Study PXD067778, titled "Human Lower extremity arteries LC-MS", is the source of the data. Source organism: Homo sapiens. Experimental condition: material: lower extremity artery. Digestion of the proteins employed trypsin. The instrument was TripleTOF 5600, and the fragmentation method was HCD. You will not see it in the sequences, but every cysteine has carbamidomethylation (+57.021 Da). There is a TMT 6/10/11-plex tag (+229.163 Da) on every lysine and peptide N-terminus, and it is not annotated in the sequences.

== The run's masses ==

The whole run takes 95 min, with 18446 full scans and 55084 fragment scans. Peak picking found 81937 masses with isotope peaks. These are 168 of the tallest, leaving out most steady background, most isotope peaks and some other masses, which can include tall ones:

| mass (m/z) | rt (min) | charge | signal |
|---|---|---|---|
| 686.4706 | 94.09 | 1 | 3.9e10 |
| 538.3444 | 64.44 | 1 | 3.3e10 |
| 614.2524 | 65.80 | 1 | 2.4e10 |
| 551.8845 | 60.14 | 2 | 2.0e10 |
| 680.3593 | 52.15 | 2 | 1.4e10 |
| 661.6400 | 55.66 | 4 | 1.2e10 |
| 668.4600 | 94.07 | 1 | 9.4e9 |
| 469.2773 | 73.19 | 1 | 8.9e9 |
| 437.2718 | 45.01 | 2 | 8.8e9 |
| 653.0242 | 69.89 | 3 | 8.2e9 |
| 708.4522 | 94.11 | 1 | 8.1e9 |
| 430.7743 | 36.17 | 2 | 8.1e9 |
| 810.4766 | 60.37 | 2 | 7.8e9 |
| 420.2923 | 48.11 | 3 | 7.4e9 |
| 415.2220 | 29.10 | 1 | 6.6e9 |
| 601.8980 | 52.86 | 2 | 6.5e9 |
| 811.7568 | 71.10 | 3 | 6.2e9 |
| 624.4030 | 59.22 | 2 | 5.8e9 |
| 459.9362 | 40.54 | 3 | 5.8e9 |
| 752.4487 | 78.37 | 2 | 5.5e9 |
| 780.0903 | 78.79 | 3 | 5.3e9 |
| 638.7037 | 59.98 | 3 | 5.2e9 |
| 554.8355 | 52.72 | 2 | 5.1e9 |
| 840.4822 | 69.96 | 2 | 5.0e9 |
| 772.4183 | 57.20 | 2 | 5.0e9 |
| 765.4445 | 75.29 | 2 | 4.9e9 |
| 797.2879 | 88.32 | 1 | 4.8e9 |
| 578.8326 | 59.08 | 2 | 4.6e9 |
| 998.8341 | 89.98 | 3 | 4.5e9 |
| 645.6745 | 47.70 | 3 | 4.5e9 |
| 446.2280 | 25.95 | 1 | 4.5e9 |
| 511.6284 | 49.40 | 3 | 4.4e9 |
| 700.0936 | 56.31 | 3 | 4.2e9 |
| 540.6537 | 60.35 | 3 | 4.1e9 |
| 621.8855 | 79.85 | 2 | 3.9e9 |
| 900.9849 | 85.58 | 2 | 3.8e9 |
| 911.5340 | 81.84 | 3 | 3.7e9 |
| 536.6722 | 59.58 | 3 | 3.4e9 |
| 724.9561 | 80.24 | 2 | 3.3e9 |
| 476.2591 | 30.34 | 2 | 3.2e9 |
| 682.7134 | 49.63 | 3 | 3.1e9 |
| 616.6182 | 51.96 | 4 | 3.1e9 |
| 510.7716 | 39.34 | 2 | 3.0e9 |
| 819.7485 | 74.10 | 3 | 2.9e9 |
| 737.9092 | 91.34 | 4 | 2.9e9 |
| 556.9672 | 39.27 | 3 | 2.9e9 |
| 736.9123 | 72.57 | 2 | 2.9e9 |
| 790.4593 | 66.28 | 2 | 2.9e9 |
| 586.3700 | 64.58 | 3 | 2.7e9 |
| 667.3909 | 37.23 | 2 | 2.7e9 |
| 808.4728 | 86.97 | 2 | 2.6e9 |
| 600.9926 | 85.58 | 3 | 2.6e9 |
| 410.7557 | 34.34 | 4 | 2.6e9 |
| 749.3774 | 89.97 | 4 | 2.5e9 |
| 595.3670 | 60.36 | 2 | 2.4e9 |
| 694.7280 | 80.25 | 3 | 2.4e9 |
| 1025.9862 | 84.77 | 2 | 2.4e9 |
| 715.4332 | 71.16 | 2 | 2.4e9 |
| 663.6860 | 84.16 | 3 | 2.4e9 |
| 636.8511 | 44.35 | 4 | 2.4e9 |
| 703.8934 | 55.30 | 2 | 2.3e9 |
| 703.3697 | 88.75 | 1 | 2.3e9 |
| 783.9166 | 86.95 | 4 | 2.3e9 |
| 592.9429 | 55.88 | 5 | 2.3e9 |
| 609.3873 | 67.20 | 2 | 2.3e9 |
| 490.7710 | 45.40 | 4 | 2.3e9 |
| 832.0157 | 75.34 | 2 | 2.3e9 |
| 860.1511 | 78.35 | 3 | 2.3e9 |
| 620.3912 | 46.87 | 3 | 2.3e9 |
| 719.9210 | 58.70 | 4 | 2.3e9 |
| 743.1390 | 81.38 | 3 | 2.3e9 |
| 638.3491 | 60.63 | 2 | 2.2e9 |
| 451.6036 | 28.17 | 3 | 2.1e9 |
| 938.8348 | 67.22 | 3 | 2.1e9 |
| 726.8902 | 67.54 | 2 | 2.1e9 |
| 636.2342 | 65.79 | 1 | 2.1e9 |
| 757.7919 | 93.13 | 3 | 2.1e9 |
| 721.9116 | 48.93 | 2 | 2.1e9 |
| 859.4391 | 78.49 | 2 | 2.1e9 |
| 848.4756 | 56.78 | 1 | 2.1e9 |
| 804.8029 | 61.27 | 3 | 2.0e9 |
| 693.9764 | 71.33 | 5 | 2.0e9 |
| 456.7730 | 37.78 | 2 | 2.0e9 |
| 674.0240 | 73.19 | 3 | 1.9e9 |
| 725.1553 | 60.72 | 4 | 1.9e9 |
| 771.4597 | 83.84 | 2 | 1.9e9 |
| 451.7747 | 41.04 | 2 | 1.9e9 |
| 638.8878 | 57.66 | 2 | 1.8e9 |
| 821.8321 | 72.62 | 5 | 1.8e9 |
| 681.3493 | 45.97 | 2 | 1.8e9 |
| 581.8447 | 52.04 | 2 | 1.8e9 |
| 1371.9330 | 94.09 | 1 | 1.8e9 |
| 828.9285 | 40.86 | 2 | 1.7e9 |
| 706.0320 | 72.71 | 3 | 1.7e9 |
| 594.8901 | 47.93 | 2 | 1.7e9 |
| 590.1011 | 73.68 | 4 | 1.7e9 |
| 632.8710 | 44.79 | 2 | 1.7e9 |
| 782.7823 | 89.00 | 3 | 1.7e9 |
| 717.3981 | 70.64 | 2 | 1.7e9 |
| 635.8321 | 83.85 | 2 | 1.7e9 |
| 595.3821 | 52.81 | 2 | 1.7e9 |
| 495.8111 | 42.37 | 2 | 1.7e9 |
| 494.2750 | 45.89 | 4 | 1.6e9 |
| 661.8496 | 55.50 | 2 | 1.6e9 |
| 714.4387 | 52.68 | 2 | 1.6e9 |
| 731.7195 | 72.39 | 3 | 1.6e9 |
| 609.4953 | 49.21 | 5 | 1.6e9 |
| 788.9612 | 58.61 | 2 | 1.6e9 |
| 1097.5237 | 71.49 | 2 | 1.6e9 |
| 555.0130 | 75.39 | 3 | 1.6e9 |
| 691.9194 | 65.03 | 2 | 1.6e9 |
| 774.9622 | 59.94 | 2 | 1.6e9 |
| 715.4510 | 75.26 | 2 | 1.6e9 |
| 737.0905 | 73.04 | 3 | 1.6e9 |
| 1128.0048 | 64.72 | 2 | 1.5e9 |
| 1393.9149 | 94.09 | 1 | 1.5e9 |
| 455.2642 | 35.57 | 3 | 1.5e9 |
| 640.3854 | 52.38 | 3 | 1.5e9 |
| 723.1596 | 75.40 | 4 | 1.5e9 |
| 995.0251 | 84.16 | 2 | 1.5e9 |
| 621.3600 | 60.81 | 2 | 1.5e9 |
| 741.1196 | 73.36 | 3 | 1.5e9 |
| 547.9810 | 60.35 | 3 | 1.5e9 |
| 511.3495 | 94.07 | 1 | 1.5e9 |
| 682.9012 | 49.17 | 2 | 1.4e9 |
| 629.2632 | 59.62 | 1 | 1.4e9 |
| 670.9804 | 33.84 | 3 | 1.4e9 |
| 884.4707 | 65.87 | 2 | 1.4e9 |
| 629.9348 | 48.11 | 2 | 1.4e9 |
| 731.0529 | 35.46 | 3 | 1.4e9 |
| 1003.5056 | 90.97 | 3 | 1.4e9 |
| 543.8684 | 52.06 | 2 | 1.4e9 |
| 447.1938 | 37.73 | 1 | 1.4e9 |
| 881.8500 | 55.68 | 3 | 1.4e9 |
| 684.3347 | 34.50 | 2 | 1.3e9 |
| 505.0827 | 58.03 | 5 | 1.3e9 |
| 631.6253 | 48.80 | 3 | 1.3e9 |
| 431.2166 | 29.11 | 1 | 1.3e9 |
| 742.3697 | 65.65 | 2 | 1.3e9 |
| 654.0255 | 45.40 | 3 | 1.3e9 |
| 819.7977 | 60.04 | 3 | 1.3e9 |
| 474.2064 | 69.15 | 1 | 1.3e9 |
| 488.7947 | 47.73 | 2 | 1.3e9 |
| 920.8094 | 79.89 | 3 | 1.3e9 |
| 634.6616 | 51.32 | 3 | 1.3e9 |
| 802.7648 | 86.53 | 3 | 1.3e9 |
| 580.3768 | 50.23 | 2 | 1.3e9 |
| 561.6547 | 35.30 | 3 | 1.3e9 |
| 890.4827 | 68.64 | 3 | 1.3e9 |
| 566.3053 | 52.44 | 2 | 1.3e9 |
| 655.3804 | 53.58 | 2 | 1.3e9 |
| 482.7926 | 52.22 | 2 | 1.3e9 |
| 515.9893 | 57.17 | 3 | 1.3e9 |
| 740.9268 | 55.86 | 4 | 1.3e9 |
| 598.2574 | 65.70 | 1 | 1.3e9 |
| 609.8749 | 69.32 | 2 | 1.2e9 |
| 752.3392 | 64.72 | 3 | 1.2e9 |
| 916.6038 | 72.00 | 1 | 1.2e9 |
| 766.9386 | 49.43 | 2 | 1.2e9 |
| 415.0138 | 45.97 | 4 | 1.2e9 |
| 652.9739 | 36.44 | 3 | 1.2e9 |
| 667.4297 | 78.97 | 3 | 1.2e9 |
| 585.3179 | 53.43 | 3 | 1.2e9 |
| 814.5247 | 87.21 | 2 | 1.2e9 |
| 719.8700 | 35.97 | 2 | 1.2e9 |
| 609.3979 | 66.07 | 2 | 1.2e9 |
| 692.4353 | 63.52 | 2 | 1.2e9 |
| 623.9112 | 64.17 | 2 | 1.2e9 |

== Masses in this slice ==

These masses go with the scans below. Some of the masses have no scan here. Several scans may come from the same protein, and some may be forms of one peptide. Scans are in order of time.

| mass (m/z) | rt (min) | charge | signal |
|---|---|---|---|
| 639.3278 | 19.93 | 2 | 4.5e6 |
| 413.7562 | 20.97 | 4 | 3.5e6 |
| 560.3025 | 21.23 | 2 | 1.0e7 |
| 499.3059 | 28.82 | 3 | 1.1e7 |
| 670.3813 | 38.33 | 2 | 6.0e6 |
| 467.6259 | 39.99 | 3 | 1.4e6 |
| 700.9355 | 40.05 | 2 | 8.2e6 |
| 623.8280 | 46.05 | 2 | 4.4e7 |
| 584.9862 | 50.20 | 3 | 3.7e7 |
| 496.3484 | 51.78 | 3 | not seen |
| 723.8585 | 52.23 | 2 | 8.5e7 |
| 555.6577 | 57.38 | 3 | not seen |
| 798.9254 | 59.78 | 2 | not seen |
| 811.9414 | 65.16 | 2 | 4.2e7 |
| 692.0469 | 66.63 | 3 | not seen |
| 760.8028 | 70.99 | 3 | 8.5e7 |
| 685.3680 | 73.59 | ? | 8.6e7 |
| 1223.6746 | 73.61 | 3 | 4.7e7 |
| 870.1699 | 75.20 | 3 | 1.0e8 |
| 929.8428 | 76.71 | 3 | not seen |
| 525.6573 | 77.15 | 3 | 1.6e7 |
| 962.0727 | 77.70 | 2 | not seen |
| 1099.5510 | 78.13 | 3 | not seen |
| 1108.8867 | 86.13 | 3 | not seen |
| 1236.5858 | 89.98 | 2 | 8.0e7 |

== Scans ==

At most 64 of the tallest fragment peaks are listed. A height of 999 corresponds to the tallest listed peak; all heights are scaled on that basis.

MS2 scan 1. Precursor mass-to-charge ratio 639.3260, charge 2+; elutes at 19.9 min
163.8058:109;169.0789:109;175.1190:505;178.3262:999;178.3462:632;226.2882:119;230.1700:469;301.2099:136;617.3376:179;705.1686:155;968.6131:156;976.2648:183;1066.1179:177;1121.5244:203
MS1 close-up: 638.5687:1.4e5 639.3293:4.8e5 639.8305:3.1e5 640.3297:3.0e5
Peak assignments: -
Candidate sequences: unassigned

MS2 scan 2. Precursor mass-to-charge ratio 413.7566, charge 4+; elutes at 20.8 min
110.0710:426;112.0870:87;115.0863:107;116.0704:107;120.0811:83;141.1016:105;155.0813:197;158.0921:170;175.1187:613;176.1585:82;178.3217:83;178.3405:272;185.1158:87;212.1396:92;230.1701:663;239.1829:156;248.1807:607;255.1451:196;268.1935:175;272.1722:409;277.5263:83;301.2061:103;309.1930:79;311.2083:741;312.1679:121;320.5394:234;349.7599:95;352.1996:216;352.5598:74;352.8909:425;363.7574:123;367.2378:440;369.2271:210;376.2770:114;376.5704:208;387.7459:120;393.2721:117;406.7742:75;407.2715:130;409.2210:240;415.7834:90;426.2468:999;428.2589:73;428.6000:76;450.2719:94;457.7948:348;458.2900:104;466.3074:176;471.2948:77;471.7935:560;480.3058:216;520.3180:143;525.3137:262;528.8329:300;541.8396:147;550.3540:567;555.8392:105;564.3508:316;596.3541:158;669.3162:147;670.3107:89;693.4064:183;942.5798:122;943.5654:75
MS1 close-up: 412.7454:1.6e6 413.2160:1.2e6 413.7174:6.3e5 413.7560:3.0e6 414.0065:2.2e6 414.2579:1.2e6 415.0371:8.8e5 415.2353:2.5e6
Peak assignments: 175.1187 y1+ +R | 272.1722 y2+ +P | 369.2271 y3+ +P | 185.1158 y3++ | 426.2468 y4+ +G | 525.3137 y5+ +V | 596.3541 y6+ +A | 693.4064 y7+ +P | 415.7834 b3++ +RKS | 277.5263 b3+++ | 480.3058 b4++ +E | 320.5394 b4+++ | 528.8329 b5++ +P | 352.8909 b5+++ | 564.3508 b6++ +A | 376.5704 b6+++ | 428.6000 b8+++ +VG | 158.0921 y1-NH3+ | 255.1451 y2-NH3+ | 352.1996 y3-NH3+ | 409.2210 y4-NH3+ | 363.7574 b2-NH3++ | 406.7742 b3-H2O++ | 407.2715 b3-NH3++ | 942.5798 b4-NH3+ | 471.7935 b4-NH3++ | 520.3180 b5-NH3++ | 555.8392 b6-NH3++ | 155.0813 int GP | 112.0870 immonium R-NH3 | 230.1701 tag ion
Candidate sequences:
- RKSEPAVGPPR (confidence 0.99)
From: Sorbin and SH3 domain-containing protein 2 (SORBS2, O94875)

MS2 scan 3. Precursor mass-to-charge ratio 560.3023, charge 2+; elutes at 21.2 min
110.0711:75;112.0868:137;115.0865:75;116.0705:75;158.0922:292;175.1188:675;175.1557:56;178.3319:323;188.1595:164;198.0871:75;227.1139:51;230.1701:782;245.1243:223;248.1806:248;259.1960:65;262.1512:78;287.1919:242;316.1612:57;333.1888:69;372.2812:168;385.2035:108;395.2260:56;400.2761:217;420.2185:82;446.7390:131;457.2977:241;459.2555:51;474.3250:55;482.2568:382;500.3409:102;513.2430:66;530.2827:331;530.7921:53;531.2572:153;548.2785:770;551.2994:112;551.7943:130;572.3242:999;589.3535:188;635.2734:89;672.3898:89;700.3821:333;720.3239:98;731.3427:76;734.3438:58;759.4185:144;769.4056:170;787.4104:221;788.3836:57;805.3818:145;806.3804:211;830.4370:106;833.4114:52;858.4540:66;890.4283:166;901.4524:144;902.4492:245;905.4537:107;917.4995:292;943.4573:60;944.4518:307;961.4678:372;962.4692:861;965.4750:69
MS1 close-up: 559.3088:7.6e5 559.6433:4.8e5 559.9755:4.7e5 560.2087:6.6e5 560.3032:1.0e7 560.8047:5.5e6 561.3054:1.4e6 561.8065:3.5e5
Peak assignments: 175.1188 y1+ +R | 262.1512 y2+ +S | 333.1888 y3+ +A | 420.2185 y4+ +S | 548.2785 y5+ +Q | 720.3239 y7+ +GD | 833.4114 y8+ +L | 287.1919 b1+ +G | 400.2761 b2+ +L | 457.2977 b3+ +G | 572.3242 b4+ +D | 700.3821 b5+ +Q | 787.4104 b6+ +S | 858.4540 b7+ +A | 158.0922 y1-NH3+ | 245.1243 y2-NH3+ | 316.1612 y3-NH3+ | 531.2572 y5-NH3+ | 769.4056 b6-H2O+ | 259.1960 a1+ | 372.2812 a2+ | 672.3898 a5+ | 759.4185 a6+ | 551.2994 prec-H2O++ | 112.0868 immonium R-NH3 | 230.1701 tag ion
Candidate sequences:
- GLGDQSASR (confidence 0.99)
From: Sorbin and SH3 domain-containing protein 2 (SORBS2, O94875)

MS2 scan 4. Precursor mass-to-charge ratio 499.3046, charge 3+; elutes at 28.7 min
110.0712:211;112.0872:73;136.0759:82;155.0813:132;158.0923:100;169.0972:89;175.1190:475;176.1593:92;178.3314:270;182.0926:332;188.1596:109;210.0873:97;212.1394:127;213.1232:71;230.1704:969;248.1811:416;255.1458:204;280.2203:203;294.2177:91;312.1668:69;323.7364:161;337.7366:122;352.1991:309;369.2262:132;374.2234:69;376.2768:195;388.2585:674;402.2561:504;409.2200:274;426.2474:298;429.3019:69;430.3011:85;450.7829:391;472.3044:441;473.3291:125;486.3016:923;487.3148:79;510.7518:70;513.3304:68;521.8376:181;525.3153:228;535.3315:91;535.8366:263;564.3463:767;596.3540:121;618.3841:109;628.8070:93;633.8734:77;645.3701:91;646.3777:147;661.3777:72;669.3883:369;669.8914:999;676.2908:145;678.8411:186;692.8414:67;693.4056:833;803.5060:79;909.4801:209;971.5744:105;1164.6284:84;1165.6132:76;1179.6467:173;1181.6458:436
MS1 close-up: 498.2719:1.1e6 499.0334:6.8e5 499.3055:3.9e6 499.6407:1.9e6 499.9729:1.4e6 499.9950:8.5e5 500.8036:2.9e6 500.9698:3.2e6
Relative to scan 2, this peptide measures about 156.11 Da lighter. The peaks in common include scan 2's y1+, y3+, y4+, y5+, y6+ and y7+. Moved by the same mass, divided by the ion's charge: that scan's b3++ to 337.7366 (b2++ here), b4++ to 402.2561 (b3++ here), b5++ to 450.7829 (b4++ here), b6++ to 486.3016 (b5++ here).
Peak assignments: 175.1190 y1+ +R | 369.2262 y3+ +PP | 426.2474 y4+ +G | 525.3153 y5+ +V | 596.3540 y6+ +A | 693.4056 y7+ +P | 909.4801 y9+ +SE | 294.2177 b1++ +K | 337.7366 b2++ +S | 803.5060 b3+ +E | 402.2561 b3++ | 450.7829 b4++ +P | 486.3016 b5++ +A | 535.8366 b6++ +V | 564.3463 b7++ +G | 158.0923 y1-NH3+ | 255.1458 y2-NH3+ | 352.1991 y3-NH3+ | 409.2200 y4-NH3+ | 155.0813 int GP | 169.0972 int PA | 112.0872 immonium R-NH3 | 230.1704 tag ion
Candidate sequences:
- KSEPAVGPPR (confidence 0.99)
From: Sorbin and SH3 domain-containing protein 2 (SORBS2, O94875)

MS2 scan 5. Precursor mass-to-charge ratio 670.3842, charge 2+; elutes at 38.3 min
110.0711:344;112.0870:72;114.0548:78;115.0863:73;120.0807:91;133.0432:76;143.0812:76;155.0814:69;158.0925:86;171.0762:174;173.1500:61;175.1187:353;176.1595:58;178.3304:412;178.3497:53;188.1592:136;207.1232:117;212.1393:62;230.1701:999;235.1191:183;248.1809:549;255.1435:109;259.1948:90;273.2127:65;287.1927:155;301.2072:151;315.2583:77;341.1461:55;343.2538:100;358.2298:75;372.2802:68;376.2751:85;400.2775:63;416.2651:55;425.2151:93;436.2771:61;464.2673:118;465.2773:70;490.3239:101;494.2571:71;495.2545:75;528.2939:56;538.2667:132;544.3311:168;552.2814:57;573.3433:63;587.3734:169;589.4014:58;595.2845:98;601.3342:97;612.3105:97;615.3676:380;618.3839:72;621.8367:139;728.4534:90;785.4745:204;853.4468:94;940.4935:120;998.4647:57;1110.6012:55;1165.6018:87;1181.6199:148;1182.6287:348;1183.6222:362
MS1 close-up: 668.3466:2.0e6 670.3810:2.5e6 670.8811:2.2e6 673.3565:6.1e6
Peak assignments: 175.1187 y1+ +R | 612.3105 y6+ | 940.4935 y10+ | 287.1927 b1+ +G | 400.2775 b2+ +I | 544.3311 b4+ +SG | 615.3676 b5+ +A | 728.4534 b6+ +I | 785.4745 b7+ +G | 158.0925 y1-NH3+ | 255.1435 y2-NH3+ | 425.2151 y4-NH3+ | 538.2667 y5-NH3+ | 595.2845 y6-NH3+ | 259.1948 a1+ | 372.2802 a2+ | 587.3734 a5+ | 341.1461 int GP[Oxidation]P[Oxidation]G | 112.0870 immonium R-NH3 | 230.1701 tag ion
Candidate sequences:
- GISGAIGP[Oxidation]P[Oxidation]GPR (confidence 0.70)
From: Collagen alpha-1(XII) chain (COL12A1, Q99715), if the peptide is right

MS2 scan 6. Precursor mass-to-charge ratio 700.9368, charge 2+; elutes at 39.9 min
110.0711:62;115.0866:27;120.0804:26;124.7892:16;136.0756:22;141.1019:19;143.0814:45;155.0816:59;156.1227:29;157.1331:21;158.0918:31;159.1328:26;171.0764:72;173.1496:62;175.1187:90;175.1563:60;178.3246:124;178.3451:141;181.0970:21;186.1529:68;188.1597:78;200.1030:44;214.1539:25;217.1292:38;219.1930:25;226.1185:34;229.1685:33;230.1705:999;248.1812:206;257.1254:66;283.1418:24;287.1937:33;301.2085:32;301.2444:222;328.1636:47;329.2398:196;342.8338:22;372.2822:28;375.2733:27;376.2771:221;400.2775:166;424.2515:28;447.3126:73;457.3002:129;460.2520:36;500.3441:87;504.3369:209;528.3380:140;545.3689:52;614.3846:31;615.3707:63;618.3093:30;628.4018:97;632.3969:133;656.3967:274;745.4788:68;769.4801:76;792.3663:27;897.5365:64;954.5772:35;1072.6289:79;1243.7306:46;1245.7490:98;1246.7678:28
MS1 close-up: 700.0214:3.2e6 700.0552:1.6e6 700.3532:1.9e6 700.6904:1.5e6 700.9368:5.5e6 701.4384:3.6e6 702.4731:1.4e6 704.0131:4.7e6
Peak assignments: 376.2771 y1+ +K | 447.3126 y2+ +A | 504.3369 y3+ +G | 632.3969 y4+ +Q | 745.4788 y5+ +I | 1072.6289 y9+ | 329.2398 b1+ +V | 400.2775 b2+ +A | 457.3002 b3+ +G | 528.3380 b4+ +A | 656.3967 b5+ +Q | 769.4801 b6+ +I | 897.5365 b7+ +Q | 614.3846 y4-H2O+ | 615.3707 y4-NH3+ | 301.2444 a1+ | 372.2822 a2+ | 500.3441 a4+ | 628.4018 a5+ | 200.1030 int AGA | 257.1254 int GAQ | 328.1636 int AGAQ | 230.1705 tag ion
Candidate sequences:
- VAGAQIQGAK (confidence 0.99)
From: NAD(P) transhydrogenase, mitochondrial (NNT, Q13423)

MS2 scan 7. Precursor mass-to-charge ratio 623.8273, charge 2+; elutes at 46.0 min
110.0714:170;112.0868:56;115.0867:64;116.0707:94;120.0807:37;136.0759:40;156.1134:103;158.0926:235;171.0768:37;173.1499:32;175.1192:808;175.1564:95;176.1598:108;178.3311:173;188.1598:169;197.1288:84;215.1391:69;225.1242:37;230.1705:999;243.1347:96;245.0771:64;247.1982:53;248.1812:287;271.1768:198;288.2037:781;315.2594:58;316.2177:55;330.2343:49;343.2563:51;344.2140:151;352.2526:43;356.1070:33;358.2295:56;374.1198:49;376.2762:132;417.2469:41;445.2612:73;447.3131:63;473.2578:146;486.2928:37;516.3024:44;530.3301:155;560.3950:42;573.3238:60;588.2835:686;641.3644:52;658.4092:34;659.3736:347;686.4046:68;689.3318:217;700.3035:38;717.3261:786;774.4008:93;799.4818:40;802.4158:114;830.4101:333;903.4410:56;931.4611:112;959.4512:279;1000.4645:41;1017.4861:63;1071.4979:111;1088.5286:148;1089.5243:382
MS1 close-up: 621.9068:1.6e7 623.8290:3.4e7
Peak assignments: 175.1192 y1+ +R | 288.2037 y2+ +L | 417.2469 y3+ +E | 530.3301 y4+ +L | 659.3736 y5+ +E | 774.4008 y6+ +D | 903.4410 y7+ +E | 344.2140 b1+ +N | 473.2578 b2+ +E | 588.2835 b3+ +D | 717.3261 b4+ +E | 830.4101 b5+ +L | 959.4512 b6+ +E | 158.0926 y1-NH3+ | 271.1768 y2-NH3+ | 641.3644 y5-H2O+ | 700.3035 b4-NH3+ | 316.2177 a1+ | 445.2612 a2+ | 689.3318 a4+ | 802.4158 a5+ | 931.4611 a6+ | 215.1391 int EL-CO | 225.1242 int EL-H2O | 243.1347 int EL | 245.0771 int ED | 356.1070 int EDE-H2O | 374.1198 int EDE | 112.0868 immonium R-NH3 | 230.1705 tag ion
Candidate sequences:
- NEDELELR (confidence 0.99)
From: Sorbin and SH3 domain-containing protein 2 (SORBS2, O94875) (or a close relative)

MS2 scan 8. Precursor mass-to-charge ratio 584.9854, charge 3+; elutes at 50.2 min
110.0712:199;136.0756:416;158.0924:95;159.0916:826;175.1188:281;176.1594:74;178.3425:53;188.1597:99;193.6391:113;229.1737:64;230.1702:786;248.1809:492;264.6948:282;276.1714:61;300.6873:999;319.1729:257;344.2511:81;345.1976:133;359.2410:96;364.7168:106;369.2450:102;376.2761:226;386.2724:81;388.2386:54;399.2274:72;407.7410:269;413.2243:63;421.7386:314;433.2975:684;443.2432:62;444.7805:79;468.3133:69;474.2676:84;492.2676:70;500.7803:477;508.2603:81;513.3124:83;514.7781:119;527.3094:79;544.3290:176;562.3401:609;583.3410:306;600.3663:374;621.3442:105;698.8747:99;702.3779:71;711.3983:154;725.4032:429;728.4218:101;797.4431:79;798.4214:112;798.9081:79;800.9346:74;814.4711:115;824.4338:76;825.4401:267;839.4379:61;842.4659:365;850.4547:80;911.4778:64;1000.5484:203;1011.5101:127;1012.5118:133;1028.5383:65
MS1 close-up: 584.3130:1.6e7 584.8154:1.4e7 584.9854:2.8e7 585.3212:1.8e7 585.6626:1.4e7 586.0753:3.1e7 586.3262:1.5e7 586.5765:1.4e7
Peak assignments: 376.2761 y1+ +K | 433.2975 y2+ +G | 562.3401 y3+ +E | 725.4032 y4+ +Y | 911.4778 y5+ +W | 386.2724 b1+ +R | 193.6391 b1++ | 600.3663 b3+ +VD | 300.6873 b3++ | 728.4218 b4+ +Q | 364.7168 b4++ | 842.4659 b5+ +N | 421.7386 b5++ | 1028.5383 b6+ +W | 514.7781 b6++ | 544.3290 y3-H2O+ | 468.3133 b2-NH3+ | 583.3410 b3-NH3+ | 711.3983 b4-NH3+ | 825.4401 b5-NH3+ | 413.2243 b5-NH3++ | 814.4711 a5+ | 1000.5484 a6+ | 136.0756 immonium Y | 159.0916 immonium W | 230.1702 tag ion
Candidate sequences:
- RVDQNWYEGK (confidence 0.99)
From: Sorbin and SH3 domain-containing protein 2 (SORBS2, O94875)

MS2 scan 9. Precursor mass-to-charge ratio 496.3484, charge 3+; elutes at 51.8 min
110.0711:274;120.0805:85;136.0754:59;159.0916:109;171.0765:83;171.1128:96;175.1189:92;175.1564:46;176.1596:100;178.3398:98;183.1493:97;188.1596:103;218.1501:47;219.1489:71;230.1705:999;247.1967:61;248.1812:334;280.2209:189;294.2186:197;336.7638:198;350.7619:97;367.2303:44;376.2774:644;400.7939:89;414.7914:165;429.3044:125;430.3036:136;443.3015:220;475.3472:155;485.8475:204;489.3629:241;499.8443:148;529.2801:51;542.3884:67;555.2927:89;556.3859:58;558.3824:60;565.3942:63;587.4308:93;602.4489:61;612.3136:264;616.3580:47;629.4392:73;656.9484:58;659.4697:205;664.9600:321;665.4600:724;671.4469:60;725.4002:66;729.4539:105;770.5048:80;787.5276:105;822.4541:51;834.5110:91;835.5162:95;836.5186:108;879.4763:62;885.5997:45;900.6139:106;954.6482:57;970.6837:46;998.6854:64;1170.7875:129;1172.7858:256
Peak assignments: 376.2774 y1+ +K | 489.3629 y2+ +L | 602.4489 y3+ +L | 659.4697 y4+ +G | 787.5276 y5+ +Q | 900.6139 y6+ +L | 587.4308 b1+ +K | 294.2186 b1++ | 350.7619 b2++ +L | 414.7914 b3++ +Q | 885.5997 b4+ +G | 443.3015 b4++ | 998.6854 b5+ +L | 499.8443 b5++ | 556.3859 b6++ +L | 770.5048 y5-NH3+ | 970.6837 a5+ | 230.1705 tag ion
Candidate sequences:
- KLQGLLK (confidence 0.70)
- KIQGLLK (confidence 0.30)
I/L variants: identical fragment masses.
From: NAD(P) transhydrogenase, mitochondrial (NNT, Q13423) (or a close relative)

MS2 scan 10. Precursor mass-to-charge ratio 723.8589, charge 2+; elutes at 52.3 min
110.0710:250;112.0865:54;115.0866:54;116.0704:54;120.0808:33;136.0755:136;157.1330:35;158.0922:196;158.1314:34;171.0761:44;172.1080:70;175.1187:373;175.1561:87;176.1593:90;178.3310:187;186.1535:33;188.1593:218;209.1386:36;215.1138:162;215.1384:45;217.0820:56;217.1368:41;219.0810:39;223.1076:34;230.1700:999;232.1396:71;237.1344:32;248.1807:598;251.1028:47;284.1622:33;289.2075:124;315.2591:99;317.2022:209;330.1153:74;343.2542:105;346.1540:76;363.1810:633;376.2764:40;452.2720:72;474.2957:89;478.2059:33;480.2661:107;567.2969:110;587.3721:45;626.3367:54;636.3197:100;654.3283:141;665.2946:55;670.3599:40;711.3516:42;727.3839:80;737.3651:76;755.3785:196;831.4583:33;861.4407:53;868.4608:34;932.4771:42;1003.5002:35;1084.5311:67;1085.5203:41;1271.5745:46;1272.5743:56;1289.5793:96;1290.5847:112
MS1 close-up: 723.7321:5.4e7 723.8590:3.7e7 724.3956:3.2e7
Peak assignments: 175.1187 y1+ +R | 232.1396 y2+ +G | 363.1810 y3+ +M | 478.2059 y4+ +D | 317.2022 b1+ +S | 480.2661 b2+ +Y | 567.2969 b3+ +S | 654.3283 b4+ +S | 755.3785 b5+ +T | 868.4608 b6+ +L | 1084.5311 b8+ +TD | 158.0922 y1-NH3+ | 215.1138 y2-NH3+ | 346.1540 y3-NH3+ | 636.3197 b4-H2O+ | 737.3651 b5-H2O+ | 289.2075 a1+ | 452.2720 a2+ | 626.3367 a4+ | 727.3839 a5+ | 215.1384 int TL | 217.0820 int TD | 223.1076 int YS-CO | 251.1028 int YS | 112.0865 immonium R-NH3 | 136.0755 immonium Y | 230.1700 tag ion
Candidate sequences:
- SYSSTLTDMGR (confidence 0.99)
From: Sorbin and SH3 domain-containing protein 2 (SORBS2, O94875)

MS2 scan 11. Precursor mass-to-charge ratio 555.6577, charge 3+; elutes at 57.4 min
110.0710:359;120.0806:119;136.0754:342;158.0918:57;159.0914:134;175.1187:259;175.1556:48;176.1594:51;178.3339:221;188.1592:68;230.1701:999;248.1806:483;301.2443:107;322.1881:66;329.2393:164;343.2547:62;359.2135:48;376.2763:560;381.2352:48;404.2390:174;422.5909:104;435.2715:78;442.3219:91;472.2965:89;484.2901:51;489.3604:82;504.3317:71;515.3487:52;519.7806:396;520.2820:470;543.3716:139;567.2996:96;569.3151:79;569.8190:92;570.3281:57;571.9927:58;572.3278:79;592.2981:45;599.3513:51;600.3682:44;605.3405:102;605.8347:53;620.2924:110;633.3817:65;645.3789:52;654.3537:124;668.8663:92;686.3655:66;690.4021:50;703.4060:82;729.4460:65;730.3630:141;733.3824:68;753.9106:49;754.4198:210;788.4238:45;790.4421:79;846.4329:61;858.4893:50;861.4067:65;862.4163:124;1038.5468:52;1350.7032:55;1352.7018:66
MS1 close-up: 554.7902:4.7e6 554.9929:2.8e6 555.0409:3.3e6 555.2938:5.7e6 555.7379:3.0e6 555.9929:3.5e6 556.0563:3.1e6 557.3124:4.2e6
Peak assignments: 376.2763 y1+ +K | 404.2390 y5++ | 668.8663 y9++ | 329.2393 b1+ +V | 442.3219 b2+ +L | 543.3716 b3+ +T | 729.4460 b4+ +W | 858.4893 b5+ +E | 515.3487 y2-NH3+ | 703.4060 y4-NH3+ | 790.4421 y5-NH3+ | 301.2443 a1+ | 159.0914 immonium W | 230.1701 tag ion
Candidate sequences:
- VLTWESGMRK (confidence 0.99)
From: Collagen alpha-1(XII) chain (COL12A1, Q99715)

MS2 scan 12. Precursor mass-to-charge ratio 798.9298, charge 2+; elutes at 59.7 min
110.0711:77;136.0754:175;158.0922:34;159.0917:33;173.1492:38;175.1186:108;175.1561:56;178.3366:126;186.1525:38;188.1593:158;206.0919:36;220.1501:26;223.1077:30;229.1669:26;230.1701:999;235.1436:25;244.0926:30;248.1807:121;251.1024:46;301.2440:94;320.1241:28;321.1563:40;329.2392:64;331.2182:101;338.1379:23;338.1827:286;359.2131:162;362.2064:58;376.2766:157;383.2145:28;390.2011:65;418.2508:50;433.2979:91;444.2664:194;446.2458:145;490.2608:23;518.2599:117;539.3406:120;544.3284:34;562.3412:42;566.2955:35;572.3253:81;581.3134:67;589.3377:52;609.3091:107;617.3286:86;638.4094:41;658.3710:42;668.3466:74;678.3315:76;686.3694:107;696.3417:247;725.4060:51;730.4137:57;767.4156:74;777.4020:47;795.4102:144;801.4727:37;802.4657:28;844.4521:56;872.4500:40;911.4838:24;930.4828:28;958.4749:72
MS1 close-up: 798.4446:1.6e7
Relative to scan 8, this peptide measures about 156.09 Da lighter. Shared peaks include scan 8's y1+, y2+, y3+, y4+ and y5+. Shifted by that mass: scan 8's b3+ to 444.2664 (b2+ here), b4+ to 572.3253 (b3+ here), b5+ to 686.3694 (b4+ here), b6+ to 872.4500 (b5+ here).
Peak assignments: 376.2766 y1+ +K | 433.2979 y2+ +G | 562.3412 y3+ +E | 725.4060 y4+ +Y | 911.4838 y5+ +W | 329.2392 b1+ +V | 444.2664 b2+ +D | 572.3253 b3+ +Q | 686.3694 b4+ +N | 872.4500 b5+ +W | 301.2440 a1+ | 544.3284 a3+ | 658.3710 a4+ | 844.4521 a5+ | 136.0754 immonium Y | 159.0917 immonium W | 230.1701 tag ion
Candidate sequences:
- VDQNWYEGK (confidence 0.90)
From: Sorbin and SH3 domain-containing protein 2 (SORBS2, O94875)
Probable co-eluting peptide: ESYSVYVYK, 2+, precursor 798.44. Ions: 446.2458 b2+ | 539.3406 y2+ | 609.3091 b3+ | 638.4094 y3+ | 696.3417 b4+ | 795.4102 b5+ | 801.4727 y4+ | 958.4749 b6+

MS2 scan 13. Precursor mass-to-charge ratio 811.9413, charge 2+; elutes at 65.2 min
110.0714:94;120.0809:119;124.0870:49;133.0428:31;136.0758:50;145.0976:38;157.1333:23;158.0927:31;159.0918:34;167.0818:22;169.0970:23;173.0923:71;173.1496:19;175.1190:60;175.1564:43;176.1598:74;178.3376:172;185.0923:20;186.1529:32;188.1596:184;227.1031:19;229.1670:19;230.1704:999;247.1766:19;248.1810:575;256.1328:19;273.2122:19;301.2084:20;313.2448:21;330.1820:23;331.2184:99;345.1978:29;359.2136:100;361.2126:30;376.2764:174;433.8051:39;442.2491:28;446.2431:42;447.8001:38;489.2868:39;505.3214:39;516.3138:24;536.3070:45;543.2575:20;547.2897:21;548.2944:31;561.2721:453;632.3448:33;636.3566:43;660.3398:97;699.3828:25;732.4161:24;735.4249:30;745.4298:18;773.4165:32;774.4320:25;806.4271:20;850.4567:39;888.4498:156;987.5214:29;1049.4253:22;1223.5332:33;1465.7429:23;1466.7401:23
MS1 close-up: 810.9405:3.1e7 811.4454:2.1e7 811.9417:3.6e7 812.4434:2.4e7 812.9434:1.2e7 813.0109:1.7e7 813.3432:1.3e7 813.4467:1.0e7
Peak assignments: 376.2764 y1+ +K | 505.3214 y2+ +E | 636.3566 y3+ +M | 735.4249 y4+ +V | 850.4567 y5+ +D | 359.2136 b1+ +E | 446.2431 b2+ +S | 561.2721 b3+ +D | 660.3398 b4+ +V | 773.4165 b5+ +I | 888.4498 b6+ +D | 987.5214 b7+ +V | 543.2575 b3-H2O+ | 331.2184 a1+ | 632.3448 a4+ | 745.4298 a5+ | 230.1704 tag ion
Candidate sequences:
- ESDVIDVMEK (confidence 0.99)
From: Sorbin and SH3 domain-containing protein 2 (SORBS2, O94875)

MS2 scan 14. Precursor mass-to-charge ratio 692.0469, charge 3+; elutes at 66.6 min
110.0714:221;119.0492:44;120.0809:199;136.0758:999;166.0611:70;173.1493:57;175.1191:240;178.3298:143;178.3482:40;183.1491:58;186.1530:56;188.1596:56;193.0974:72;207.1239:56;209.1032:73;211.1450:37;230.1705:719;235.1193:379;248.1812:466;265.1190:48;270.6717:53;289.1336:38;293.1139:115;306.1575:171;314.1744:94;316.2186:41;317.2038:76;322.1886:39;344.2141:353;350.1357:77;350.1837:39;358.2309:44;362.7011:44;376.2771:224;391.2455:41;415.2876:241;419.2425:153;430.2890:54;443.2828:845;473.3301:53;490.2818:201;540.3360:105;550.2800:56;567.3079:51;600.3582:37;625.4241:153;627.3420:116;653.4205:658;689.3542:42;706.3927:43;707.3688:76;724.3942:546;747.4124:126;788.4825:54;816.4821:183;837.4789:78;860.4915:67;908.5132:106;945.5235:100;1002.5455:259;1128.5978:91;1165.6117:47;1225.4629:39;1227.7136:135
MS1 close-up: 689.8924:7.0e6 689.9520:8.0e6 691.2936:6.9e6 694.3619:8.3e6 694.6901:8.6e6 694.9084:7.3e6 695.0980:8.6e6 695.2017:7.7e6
Peak assignments: -
Candidate sequences: no peptide assigned

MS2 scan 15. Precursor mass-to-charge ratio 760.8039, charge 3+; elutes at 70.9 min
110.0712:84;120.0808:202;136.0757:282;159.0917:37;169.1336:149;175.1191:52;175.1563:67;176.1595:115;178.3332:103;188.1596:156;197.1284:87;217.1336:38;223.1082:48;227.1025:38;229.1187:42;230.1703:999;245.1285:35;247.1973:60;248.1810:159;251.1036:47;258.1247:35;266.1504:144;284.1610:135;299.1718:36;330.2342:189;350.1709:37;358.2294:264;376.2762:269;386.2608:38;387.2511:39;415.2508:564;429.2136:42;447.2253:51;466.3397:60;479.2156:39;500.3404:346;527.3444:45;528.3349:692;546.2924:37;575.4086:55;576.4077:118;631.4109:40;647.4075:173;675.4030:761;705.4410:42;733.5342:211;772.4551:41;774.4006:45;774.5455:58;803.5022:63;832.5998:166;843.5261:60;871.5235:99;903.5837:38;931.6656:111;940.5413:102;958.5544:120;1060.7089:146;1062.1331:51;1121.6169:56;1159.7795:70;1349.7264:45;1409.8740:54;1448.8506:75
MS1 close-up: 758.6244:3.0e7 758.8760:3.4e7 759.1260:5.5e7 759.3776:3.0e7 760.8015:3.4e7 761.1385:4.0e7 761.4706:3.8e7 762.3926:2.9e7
Peak assignments: 376.2762 y1+ +K | 733.5342 y2+ +K | 832.5998 y3+ +V | 931.6656 y4+ +V | 466.3397 y4++ | 1060.7089 y5+ +E | 1159.7795 y6+ +V | 1409.8740 y8+ +SY | 705.4410 y8++ | 803.5022 y10++ +PV | 358.2294 b1+ +Q | 415.2508 b2+ +G | 528.3349 b3+ +I | 675.4030 b4+ +F | 772.4551 b5+ +P | 871.5235 b6+ +V | 958.5544 b7+ +S | 1121.6169 b8+ +Y | 1349.7264 b10+ +VE | 940.5413 b7-H2O+ | 330.2342 a1+ | 387.2511 a2+ | 500.3404 a3+ | 647.4075 a4+ | 843.5261 a6+ | 169.1336 int PV-CO | 197.1284 int PV | 217.1336 int FP-CO | 223.1082 int SY-CO | 229.1187 int VE | 245.1285 int FP | 251.1036 int SY | 266.1504 int PVS-H2O | 284.1610 int PVS | 350.1709 int VSY | 447.2253 int PVSY | 479.2156 int SYVE | 546.2924 int PVSYV | 120.0808 immonium F | 136.0757 immonium Y | 230.1703 tag ion
Candidate sequences:
- QGIFPVSYVEVVKK (confidence 0.99)
From: Sorbin and SH3 domain-containing protein 2 (SORBS2, O94875)

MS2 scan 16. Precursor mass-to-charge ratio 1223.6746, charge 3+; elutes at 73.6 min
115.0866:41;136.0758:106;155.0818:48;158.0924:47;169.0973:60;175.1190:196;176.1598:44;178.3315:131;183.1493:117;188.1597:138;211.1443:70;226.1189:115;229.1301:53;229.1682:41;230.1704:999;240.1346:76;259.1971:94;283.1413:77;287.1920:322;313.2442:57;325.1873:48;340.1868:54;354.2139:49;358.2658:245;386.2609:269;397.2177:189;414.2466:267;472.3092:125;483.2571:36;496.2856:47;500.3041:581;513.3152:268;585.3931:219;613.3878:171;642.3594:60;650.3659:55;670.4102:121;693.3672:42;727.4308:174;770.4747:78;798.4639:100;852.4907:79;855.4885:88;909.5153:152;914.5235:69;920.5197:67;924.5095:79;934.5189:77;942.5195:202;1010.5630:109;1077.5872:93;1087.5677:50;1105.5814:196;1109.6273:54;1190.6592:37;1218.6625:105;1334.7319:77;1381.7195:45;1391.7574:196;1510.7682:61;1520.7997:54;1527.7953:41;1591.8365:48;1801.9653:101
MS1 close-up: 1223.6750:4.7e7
Peak assignments: 175.1190 y1+ +R | 414.2466 y4+ +PAA | 513.3152 y5+ +V | 642.3594 y6+ +E | 852.4907 y8+ +PI | 909.5153 y9+ +G | 1010.5630 y10+ +T | 1109.6273 y11+ +V | 1334.7319 y13+ +PQ | 1391.7574 y14+ +G | 1520.7997 y15+ +E | 1591.8365 y16+ +A | 1801.9653 y18+ +PL | 287.1920 b1+ +G | 386.2609 b2+ +V | 500.3041 b3+ +N | 613.3878 b4+ +I | 670.4102 b5+ +G | 727.4308 b6+ +G | 798.4639 b7+ +A | 855.4885 b8+ +G | 942.5195 b9+ +S | 1105.5814 b10+ +Y | 1218.6625 b11+ +I | 1381.7195 b12+ +Y | 1510.7682 b13+ +E | 934.5189 b14++ +K | 158.0924 y1-NH3+ | 229.1301 y2-NH3+ | 397.2177 y4-NH3+ | 496.2856 y5-NH3+ | 924.5095 b9-H2O+ | 1087.5677 b10-H2O+ | 259.1971 a1+ | 358.2658 a2+ | 472.3092 a3+ | 585.3931 a4+ | 770.4747 a7+ | 914.5235 a9+ | 1077.5872 a10+ | 155.0818 int GP | 169.0973 int PA | 183.1493 int PL-CO | 211.1443 int PL | 226.1189 int PQ | 240.1346 int PAA | 283.1413 int GPQ | 325.1873 int PQV | 340.1868 int PIE | 483.2571 int PQVTG | 650.3659 int YEK | 136.0758 immonium Y | 230.1704 tag ion
Candidate sequences:
- GVNIGGAGSYIYEKPLAEGPQVTGPIEVPAAR (confidence 0.99)
From: Cysteine-rich protein 2 (CRIP2, P52943)

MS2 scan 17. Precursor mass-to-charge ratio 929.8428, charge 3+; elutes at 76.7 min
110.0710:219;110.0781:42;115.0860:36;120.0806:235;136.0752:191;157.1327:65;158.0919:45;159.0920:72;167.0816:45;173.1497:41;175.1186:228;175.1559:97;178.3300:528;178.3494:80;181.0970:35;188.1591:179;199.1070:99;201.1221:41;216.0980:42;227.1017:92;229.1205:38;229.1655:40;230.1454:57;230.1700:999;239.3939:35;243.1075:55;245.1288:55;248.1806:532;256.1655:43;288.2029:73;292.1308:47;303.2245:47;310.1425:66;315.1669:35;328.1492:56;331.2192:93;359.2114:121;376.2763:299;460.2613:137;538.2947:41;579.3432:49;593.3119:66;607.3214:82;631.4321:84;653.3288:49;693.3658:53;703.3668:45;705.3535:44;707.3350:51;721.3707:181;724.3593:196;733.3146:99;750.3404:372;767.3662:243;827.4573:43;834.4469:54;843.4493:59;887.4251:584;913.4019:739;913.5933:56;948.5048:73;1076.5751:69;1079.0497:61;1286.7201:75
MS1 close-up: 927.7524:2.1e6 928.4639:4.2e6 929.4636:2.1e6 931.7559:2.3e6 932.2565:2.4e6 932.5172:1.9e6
Peak assignments: 376.2763 y1+ +K | 631.4321 y4+ +AAI | 331.2192 b1+ +T | 460.2613 b2+ +E | 607.3214 b3+ +F | 721.3707 b4+ +N | 834.4469 b5+ +L | 948.5048 b6+ +N | 1076.5751 b7+ +Q | 1079.0497 b15++ | 703.3668 b4-H2O+ | 303.2245 a1+ | 579.3432 a3+ | 120.0806 immonium F | 136.0752 immonium Y | 230.1700 tag ion
Candidate sequences:
- TEFNLNQYYQRDELLAAIK (confidence 0.99)
From: Collagen alpha-1(XII) chain (COL12A1, Q99715)

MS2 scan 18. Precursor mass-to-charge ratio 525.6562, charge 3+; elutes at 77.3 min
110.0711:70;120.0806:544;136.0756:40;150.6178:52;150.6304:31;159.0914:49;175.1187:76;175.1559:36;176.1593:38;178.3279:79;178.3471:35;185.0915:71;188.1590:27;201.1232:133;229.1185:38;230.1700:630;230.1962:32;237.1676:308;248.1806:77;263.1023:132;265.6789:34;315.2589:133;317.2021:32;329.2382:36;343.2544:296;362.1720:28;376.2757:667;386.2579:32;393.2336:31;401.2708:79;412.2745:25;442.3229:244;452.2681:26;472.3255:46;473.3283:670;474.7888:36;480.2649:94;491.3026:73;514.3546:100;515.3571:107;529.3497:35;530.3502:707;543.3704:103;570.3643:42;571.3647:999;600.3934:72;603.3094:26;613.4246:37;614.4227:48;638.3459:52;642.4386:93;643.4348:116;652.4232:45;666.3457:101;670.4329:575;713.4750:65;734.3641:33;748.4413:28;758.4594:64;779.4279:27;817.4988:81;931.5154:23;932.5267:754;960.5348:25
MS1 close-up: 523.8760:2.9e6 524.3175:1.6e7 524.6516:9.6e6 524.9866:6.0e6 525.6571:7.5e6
Peak assignments: 376.2757 y1+ +K | 473.3283 y2+ +P | 237.1676 y2++ | 530.3502 y3+ +G | 265.6789 y3++ | 643.4348 y4+ +I | 758.4594 y5+ +D | 343.2544 b1+ +I | 442.3229 b2+ +V | 571.3647 b3+ +E | 670.4329 b4+ +V | 817.4988 b5+ +F | 932.5267 b6+ +D | 652.4232 b4-H2O+ | 315.2589 a1+ | 543.3704 a3+ | 642.4386 a4+ | 201.1232 int VE-CO | 229.1185 int VE | 263.1023 int FD | 362.1720 int VFD | 120.0806 immonium F | 230.1700 tag ion
Candidate sequences:
- IVEVFDIGPK (confidence 0.99)
From: Collagen alpha-1(XII) chain (COL12A1, Q99715)

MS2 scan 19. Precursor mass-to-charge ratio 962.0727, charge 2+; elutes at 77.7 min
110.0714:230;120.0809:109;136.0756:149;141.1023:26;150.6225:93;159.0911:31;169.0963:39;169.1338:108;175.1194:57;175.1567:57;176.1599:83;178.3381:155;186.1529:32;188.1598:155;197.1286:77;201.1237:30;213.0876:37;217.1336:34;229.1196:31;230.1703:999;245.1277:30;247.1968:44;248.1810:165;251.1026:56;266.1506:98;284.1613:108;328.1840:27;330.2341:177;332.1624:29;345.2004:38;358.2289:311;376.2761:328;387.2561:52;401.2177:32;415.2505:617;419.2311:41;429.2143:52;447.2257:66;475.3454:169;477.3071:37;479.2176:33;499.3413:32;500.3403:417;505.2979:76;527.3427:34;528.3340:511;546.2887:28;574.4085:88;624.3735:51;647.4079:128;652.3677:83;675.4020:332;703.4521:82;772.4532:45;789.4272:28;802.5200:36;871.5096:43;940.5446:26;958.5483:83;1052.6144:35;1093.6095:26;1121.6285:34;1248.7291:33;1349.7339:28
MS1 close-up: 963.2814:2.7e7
Against scan 15, the neutral mass is about 357.26 Da lighter. The peaks in common include that scan's b3+, b4+, b5+, b6+, b7+, b8+, b10+ and y1+. Moved by the same mass: scan 15's y3+ to 475.3454 (y2+ here), y4+ to 574.4085 (y3+ here), y5+ to 703.4521 (y4+ here), y6+ to 802.5200 (y5+ here), y8+ to 1052.6144 (y7+ here).
Peak assignments: 376.2761 y1+ +K | 475.3454 y2+ +V | 574.4085 y3+ +V | 703.4521 y4+ +E | 802.5200 y5+ +V | 1052.6144 y7+ +SY | 1248.7291 y9+ +PV | 358.2289 b1+ +Q | 415.2505 b2+ +G | 528.3340 b3+ +I | 675.4020 b4+ +F | 772.4532 b5+ +P | 871.5096 b6+ +V | 958.5483 b7+ +S | 1121.6285 b8+ +Y | 1349.7339 b10+ +VE | 940.5446 b7-H2O+ | 330.2341 a1+ | 387.2561 a2+ | 500.3403 a3+ | 647.4079 a4+ | 169.1338 int PV-CO | 197.1286 int PV | 201.1237 int VE-CO | 217.1336 int FP-CO | 229.1196 int VE | 245.1277 int FP | 251.1026 int SY | 266.1506 int PVS-H2O | 284.1613 int PVS | 328.1840 int VEV | 447.2257 int PVSY | 546.2887 int PVSYV | 120.0809 immonium F | 136.0756 immonium Y | 230.1703 tag ion
Candidate sequences:
- QGIFPVSYVEVVK (confidence 0.99)
From: Sorbin and SH3 domain-containing protein 2 (SORBS2, O94875)

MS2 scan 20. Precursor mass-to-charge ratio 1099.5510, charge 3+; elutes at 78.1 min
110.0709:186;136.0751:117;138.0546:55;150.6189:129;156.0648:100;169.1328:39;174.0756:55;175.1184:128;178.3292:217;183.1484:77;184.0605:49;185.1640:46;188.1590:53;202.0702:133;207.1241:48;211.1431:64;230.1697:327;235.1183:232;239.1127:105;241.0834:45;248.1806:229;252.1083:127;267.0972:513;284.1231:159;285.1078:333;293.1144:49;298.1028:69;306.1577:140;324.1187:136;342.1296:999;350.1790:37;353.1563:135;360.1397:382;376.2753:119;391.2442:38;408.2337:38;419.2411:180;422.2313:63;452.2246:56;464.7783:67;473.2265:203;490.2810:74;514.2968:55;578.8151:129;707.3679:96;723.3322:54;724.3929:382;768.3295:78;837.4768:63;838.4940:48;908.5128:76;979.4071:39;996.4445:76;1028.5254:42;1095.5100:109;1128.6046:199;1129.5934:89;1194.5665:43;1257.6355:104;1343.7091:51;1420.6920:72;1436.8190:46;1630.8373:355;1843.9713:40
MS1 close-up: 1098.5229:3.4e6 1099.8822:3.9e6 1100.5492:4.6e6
Peak assignments: -
Candidate sequences: unassigned

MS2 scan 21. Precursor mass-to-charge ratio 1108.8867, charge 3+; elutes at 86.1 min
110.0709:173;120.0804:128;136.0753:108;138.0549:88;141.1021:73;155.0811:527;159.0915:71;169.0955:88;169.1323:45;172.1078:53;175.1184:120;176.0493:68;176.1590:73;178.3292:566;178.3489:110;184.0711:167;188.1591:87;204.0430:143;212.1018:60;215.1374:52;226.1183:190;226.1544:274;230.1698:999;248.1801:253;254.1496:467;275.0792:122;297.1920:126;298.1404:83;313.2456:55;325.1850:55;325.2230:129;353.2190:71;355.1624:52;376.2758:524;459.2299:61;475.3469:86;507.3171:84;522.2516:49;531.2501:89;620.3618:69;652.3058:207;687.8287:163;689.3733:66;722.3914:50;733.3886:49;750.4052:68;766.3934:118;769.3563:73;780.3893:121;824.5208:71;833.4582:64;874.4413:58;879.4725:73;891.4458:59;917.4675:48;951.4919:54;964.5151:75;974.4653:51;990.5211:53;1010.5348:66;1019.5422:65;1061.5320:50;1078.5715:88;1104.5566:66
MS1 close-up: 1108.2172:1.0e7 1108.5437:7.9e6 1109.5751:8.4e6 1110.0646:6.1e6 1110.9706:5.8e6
Peak assignments: 376.2758 y1+ +K | 507.3171 y2+ +M | 750.4052 y4+ +QD | 964.5151 y6+ +LT | 1078.5715 y7+ +N | 620.3618 b4+ | 780.3893 b5+ +C | 917.4675 b6+ +H | 459.2299 b6++ | 974.4653 b7+ +G | 531.2501 b8++ +S | 652.3058 b11++ +AGN | 687.8287 b12++ +A | 769.3563 b13++ +Y | 733.3886 y4-NH3+ | 1061.5320 y7-NH3+ | 522.2516 b8-H2O++ | 110.0709 immonium H | 120.0804 immonium F | 136.0753 immonium Y | 230.1698 tag ion
Candidate sequences:
- GYGLCHGSAGNAYAFLTLYNLTQDMK as its M+1 isotope (confidence 0.55)
- GYGLCHGSAGNAYAFLTLYN[Deamidated]LTQDMK (confidence 0.30)
The 1 Da shift has two readings: isotope or deamidation.
From: Glutathione S-transferase LANCL1 (LANCL1, O43813)

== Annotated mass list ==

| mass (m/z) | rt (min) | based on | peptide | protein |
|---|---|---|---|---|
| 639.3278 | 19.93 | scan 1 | unknown | - |
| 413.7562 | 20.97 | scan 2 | RKSEPAVGPPR | SORBS2 |
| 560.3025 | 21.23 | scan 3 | GLGDQSASR | SORBS2 |
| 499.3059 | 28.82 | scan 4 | KSEPAVGPPR | SORBS2 |
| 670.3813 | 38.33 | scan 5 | GISGAIGP[Oxidation]P[Oxidation]GPR (uncertain) | COL12A1, if the peptide is right |
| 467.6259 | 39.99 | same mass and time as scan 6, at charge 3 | VAGAQIQGAK | NNT |
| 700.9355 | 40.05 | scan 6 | VAGAQIQGAK | NNT |
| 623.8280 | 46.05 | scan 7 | NEDELELR | SORBS2 (or a close relative) |
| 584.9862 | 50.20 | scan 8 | RVDQNWYEGK | SORBS2 |
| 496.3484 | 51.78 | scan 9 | KLQGLLK (I or L uncertain) | NNT (or a close relative) |
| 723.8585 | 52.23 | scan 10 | SYSSTLTDMGR | SORBS2 |
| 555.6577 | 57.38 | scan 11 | VLTWESGMRK | COL12A1 |
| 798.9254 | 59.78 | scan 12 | VDQNWYEGK | SORBS2 |
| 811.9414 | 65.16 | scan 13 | ESDVIDVMEK | SORBS2 |
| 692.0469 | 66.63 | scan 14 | unknown | - |
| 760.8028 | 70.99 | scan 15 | QGIFPVSYVEVVKK | SORBS2 |
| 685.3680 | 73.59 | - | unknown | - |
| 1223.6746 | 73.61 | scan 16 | GVNIGGAGSYIYEKPLAEGPQVTGPIEVPAAR | CRIP2 |
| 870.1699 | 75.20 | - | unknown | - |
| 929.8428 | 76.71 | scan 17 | TEFNLNQYYQRDELLAAIK | COL12A1 |
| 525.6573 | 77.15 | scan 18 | IVEVFDIGPK | COL12A1 |
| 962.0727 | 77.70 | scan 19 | QGIFPVSYVEVVK | SORBS2 |
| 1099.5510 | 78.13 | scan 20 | unknown | - |
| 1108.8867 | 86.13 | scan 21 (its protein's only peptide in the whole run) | GYGLCHGSAGNAYAFLTLYNLTQDMK as its M+1 isotope (uncertain) | LANCL1 (rests on one peptide) |
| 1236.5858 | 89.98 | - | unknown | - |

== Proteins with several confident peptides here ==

- Scans 2, 3, 4, 7, 8, 10, 12, 13, 15 and 19: 10 peptides of Sorbin and SH3 domain-containing protein 2 (SORBS2, O94875). These scans cover residues 257-276, 841-851, 970-979, 986-999 and 1056-1073 of its 1100 residues. 1 of the peptides could also come from a close relative.
- Scans 6 and 9: 2 peptides of NAD(P) transhydrogenase, mitochondrial (NNT, Q13423). These scans cover residues 108-117 and 762-768 of its 1086 residues. 1 of the peptides could also come from a close relative.
- Scans 11, 17 and 18: 3 peptides of Collagen alpha-1(XII) chain (COL12A1, Q99715). These scans cover residues 190-208, 1225-1234 and 2414-2423 of its 3063 residues. Scan 5 may belong here too.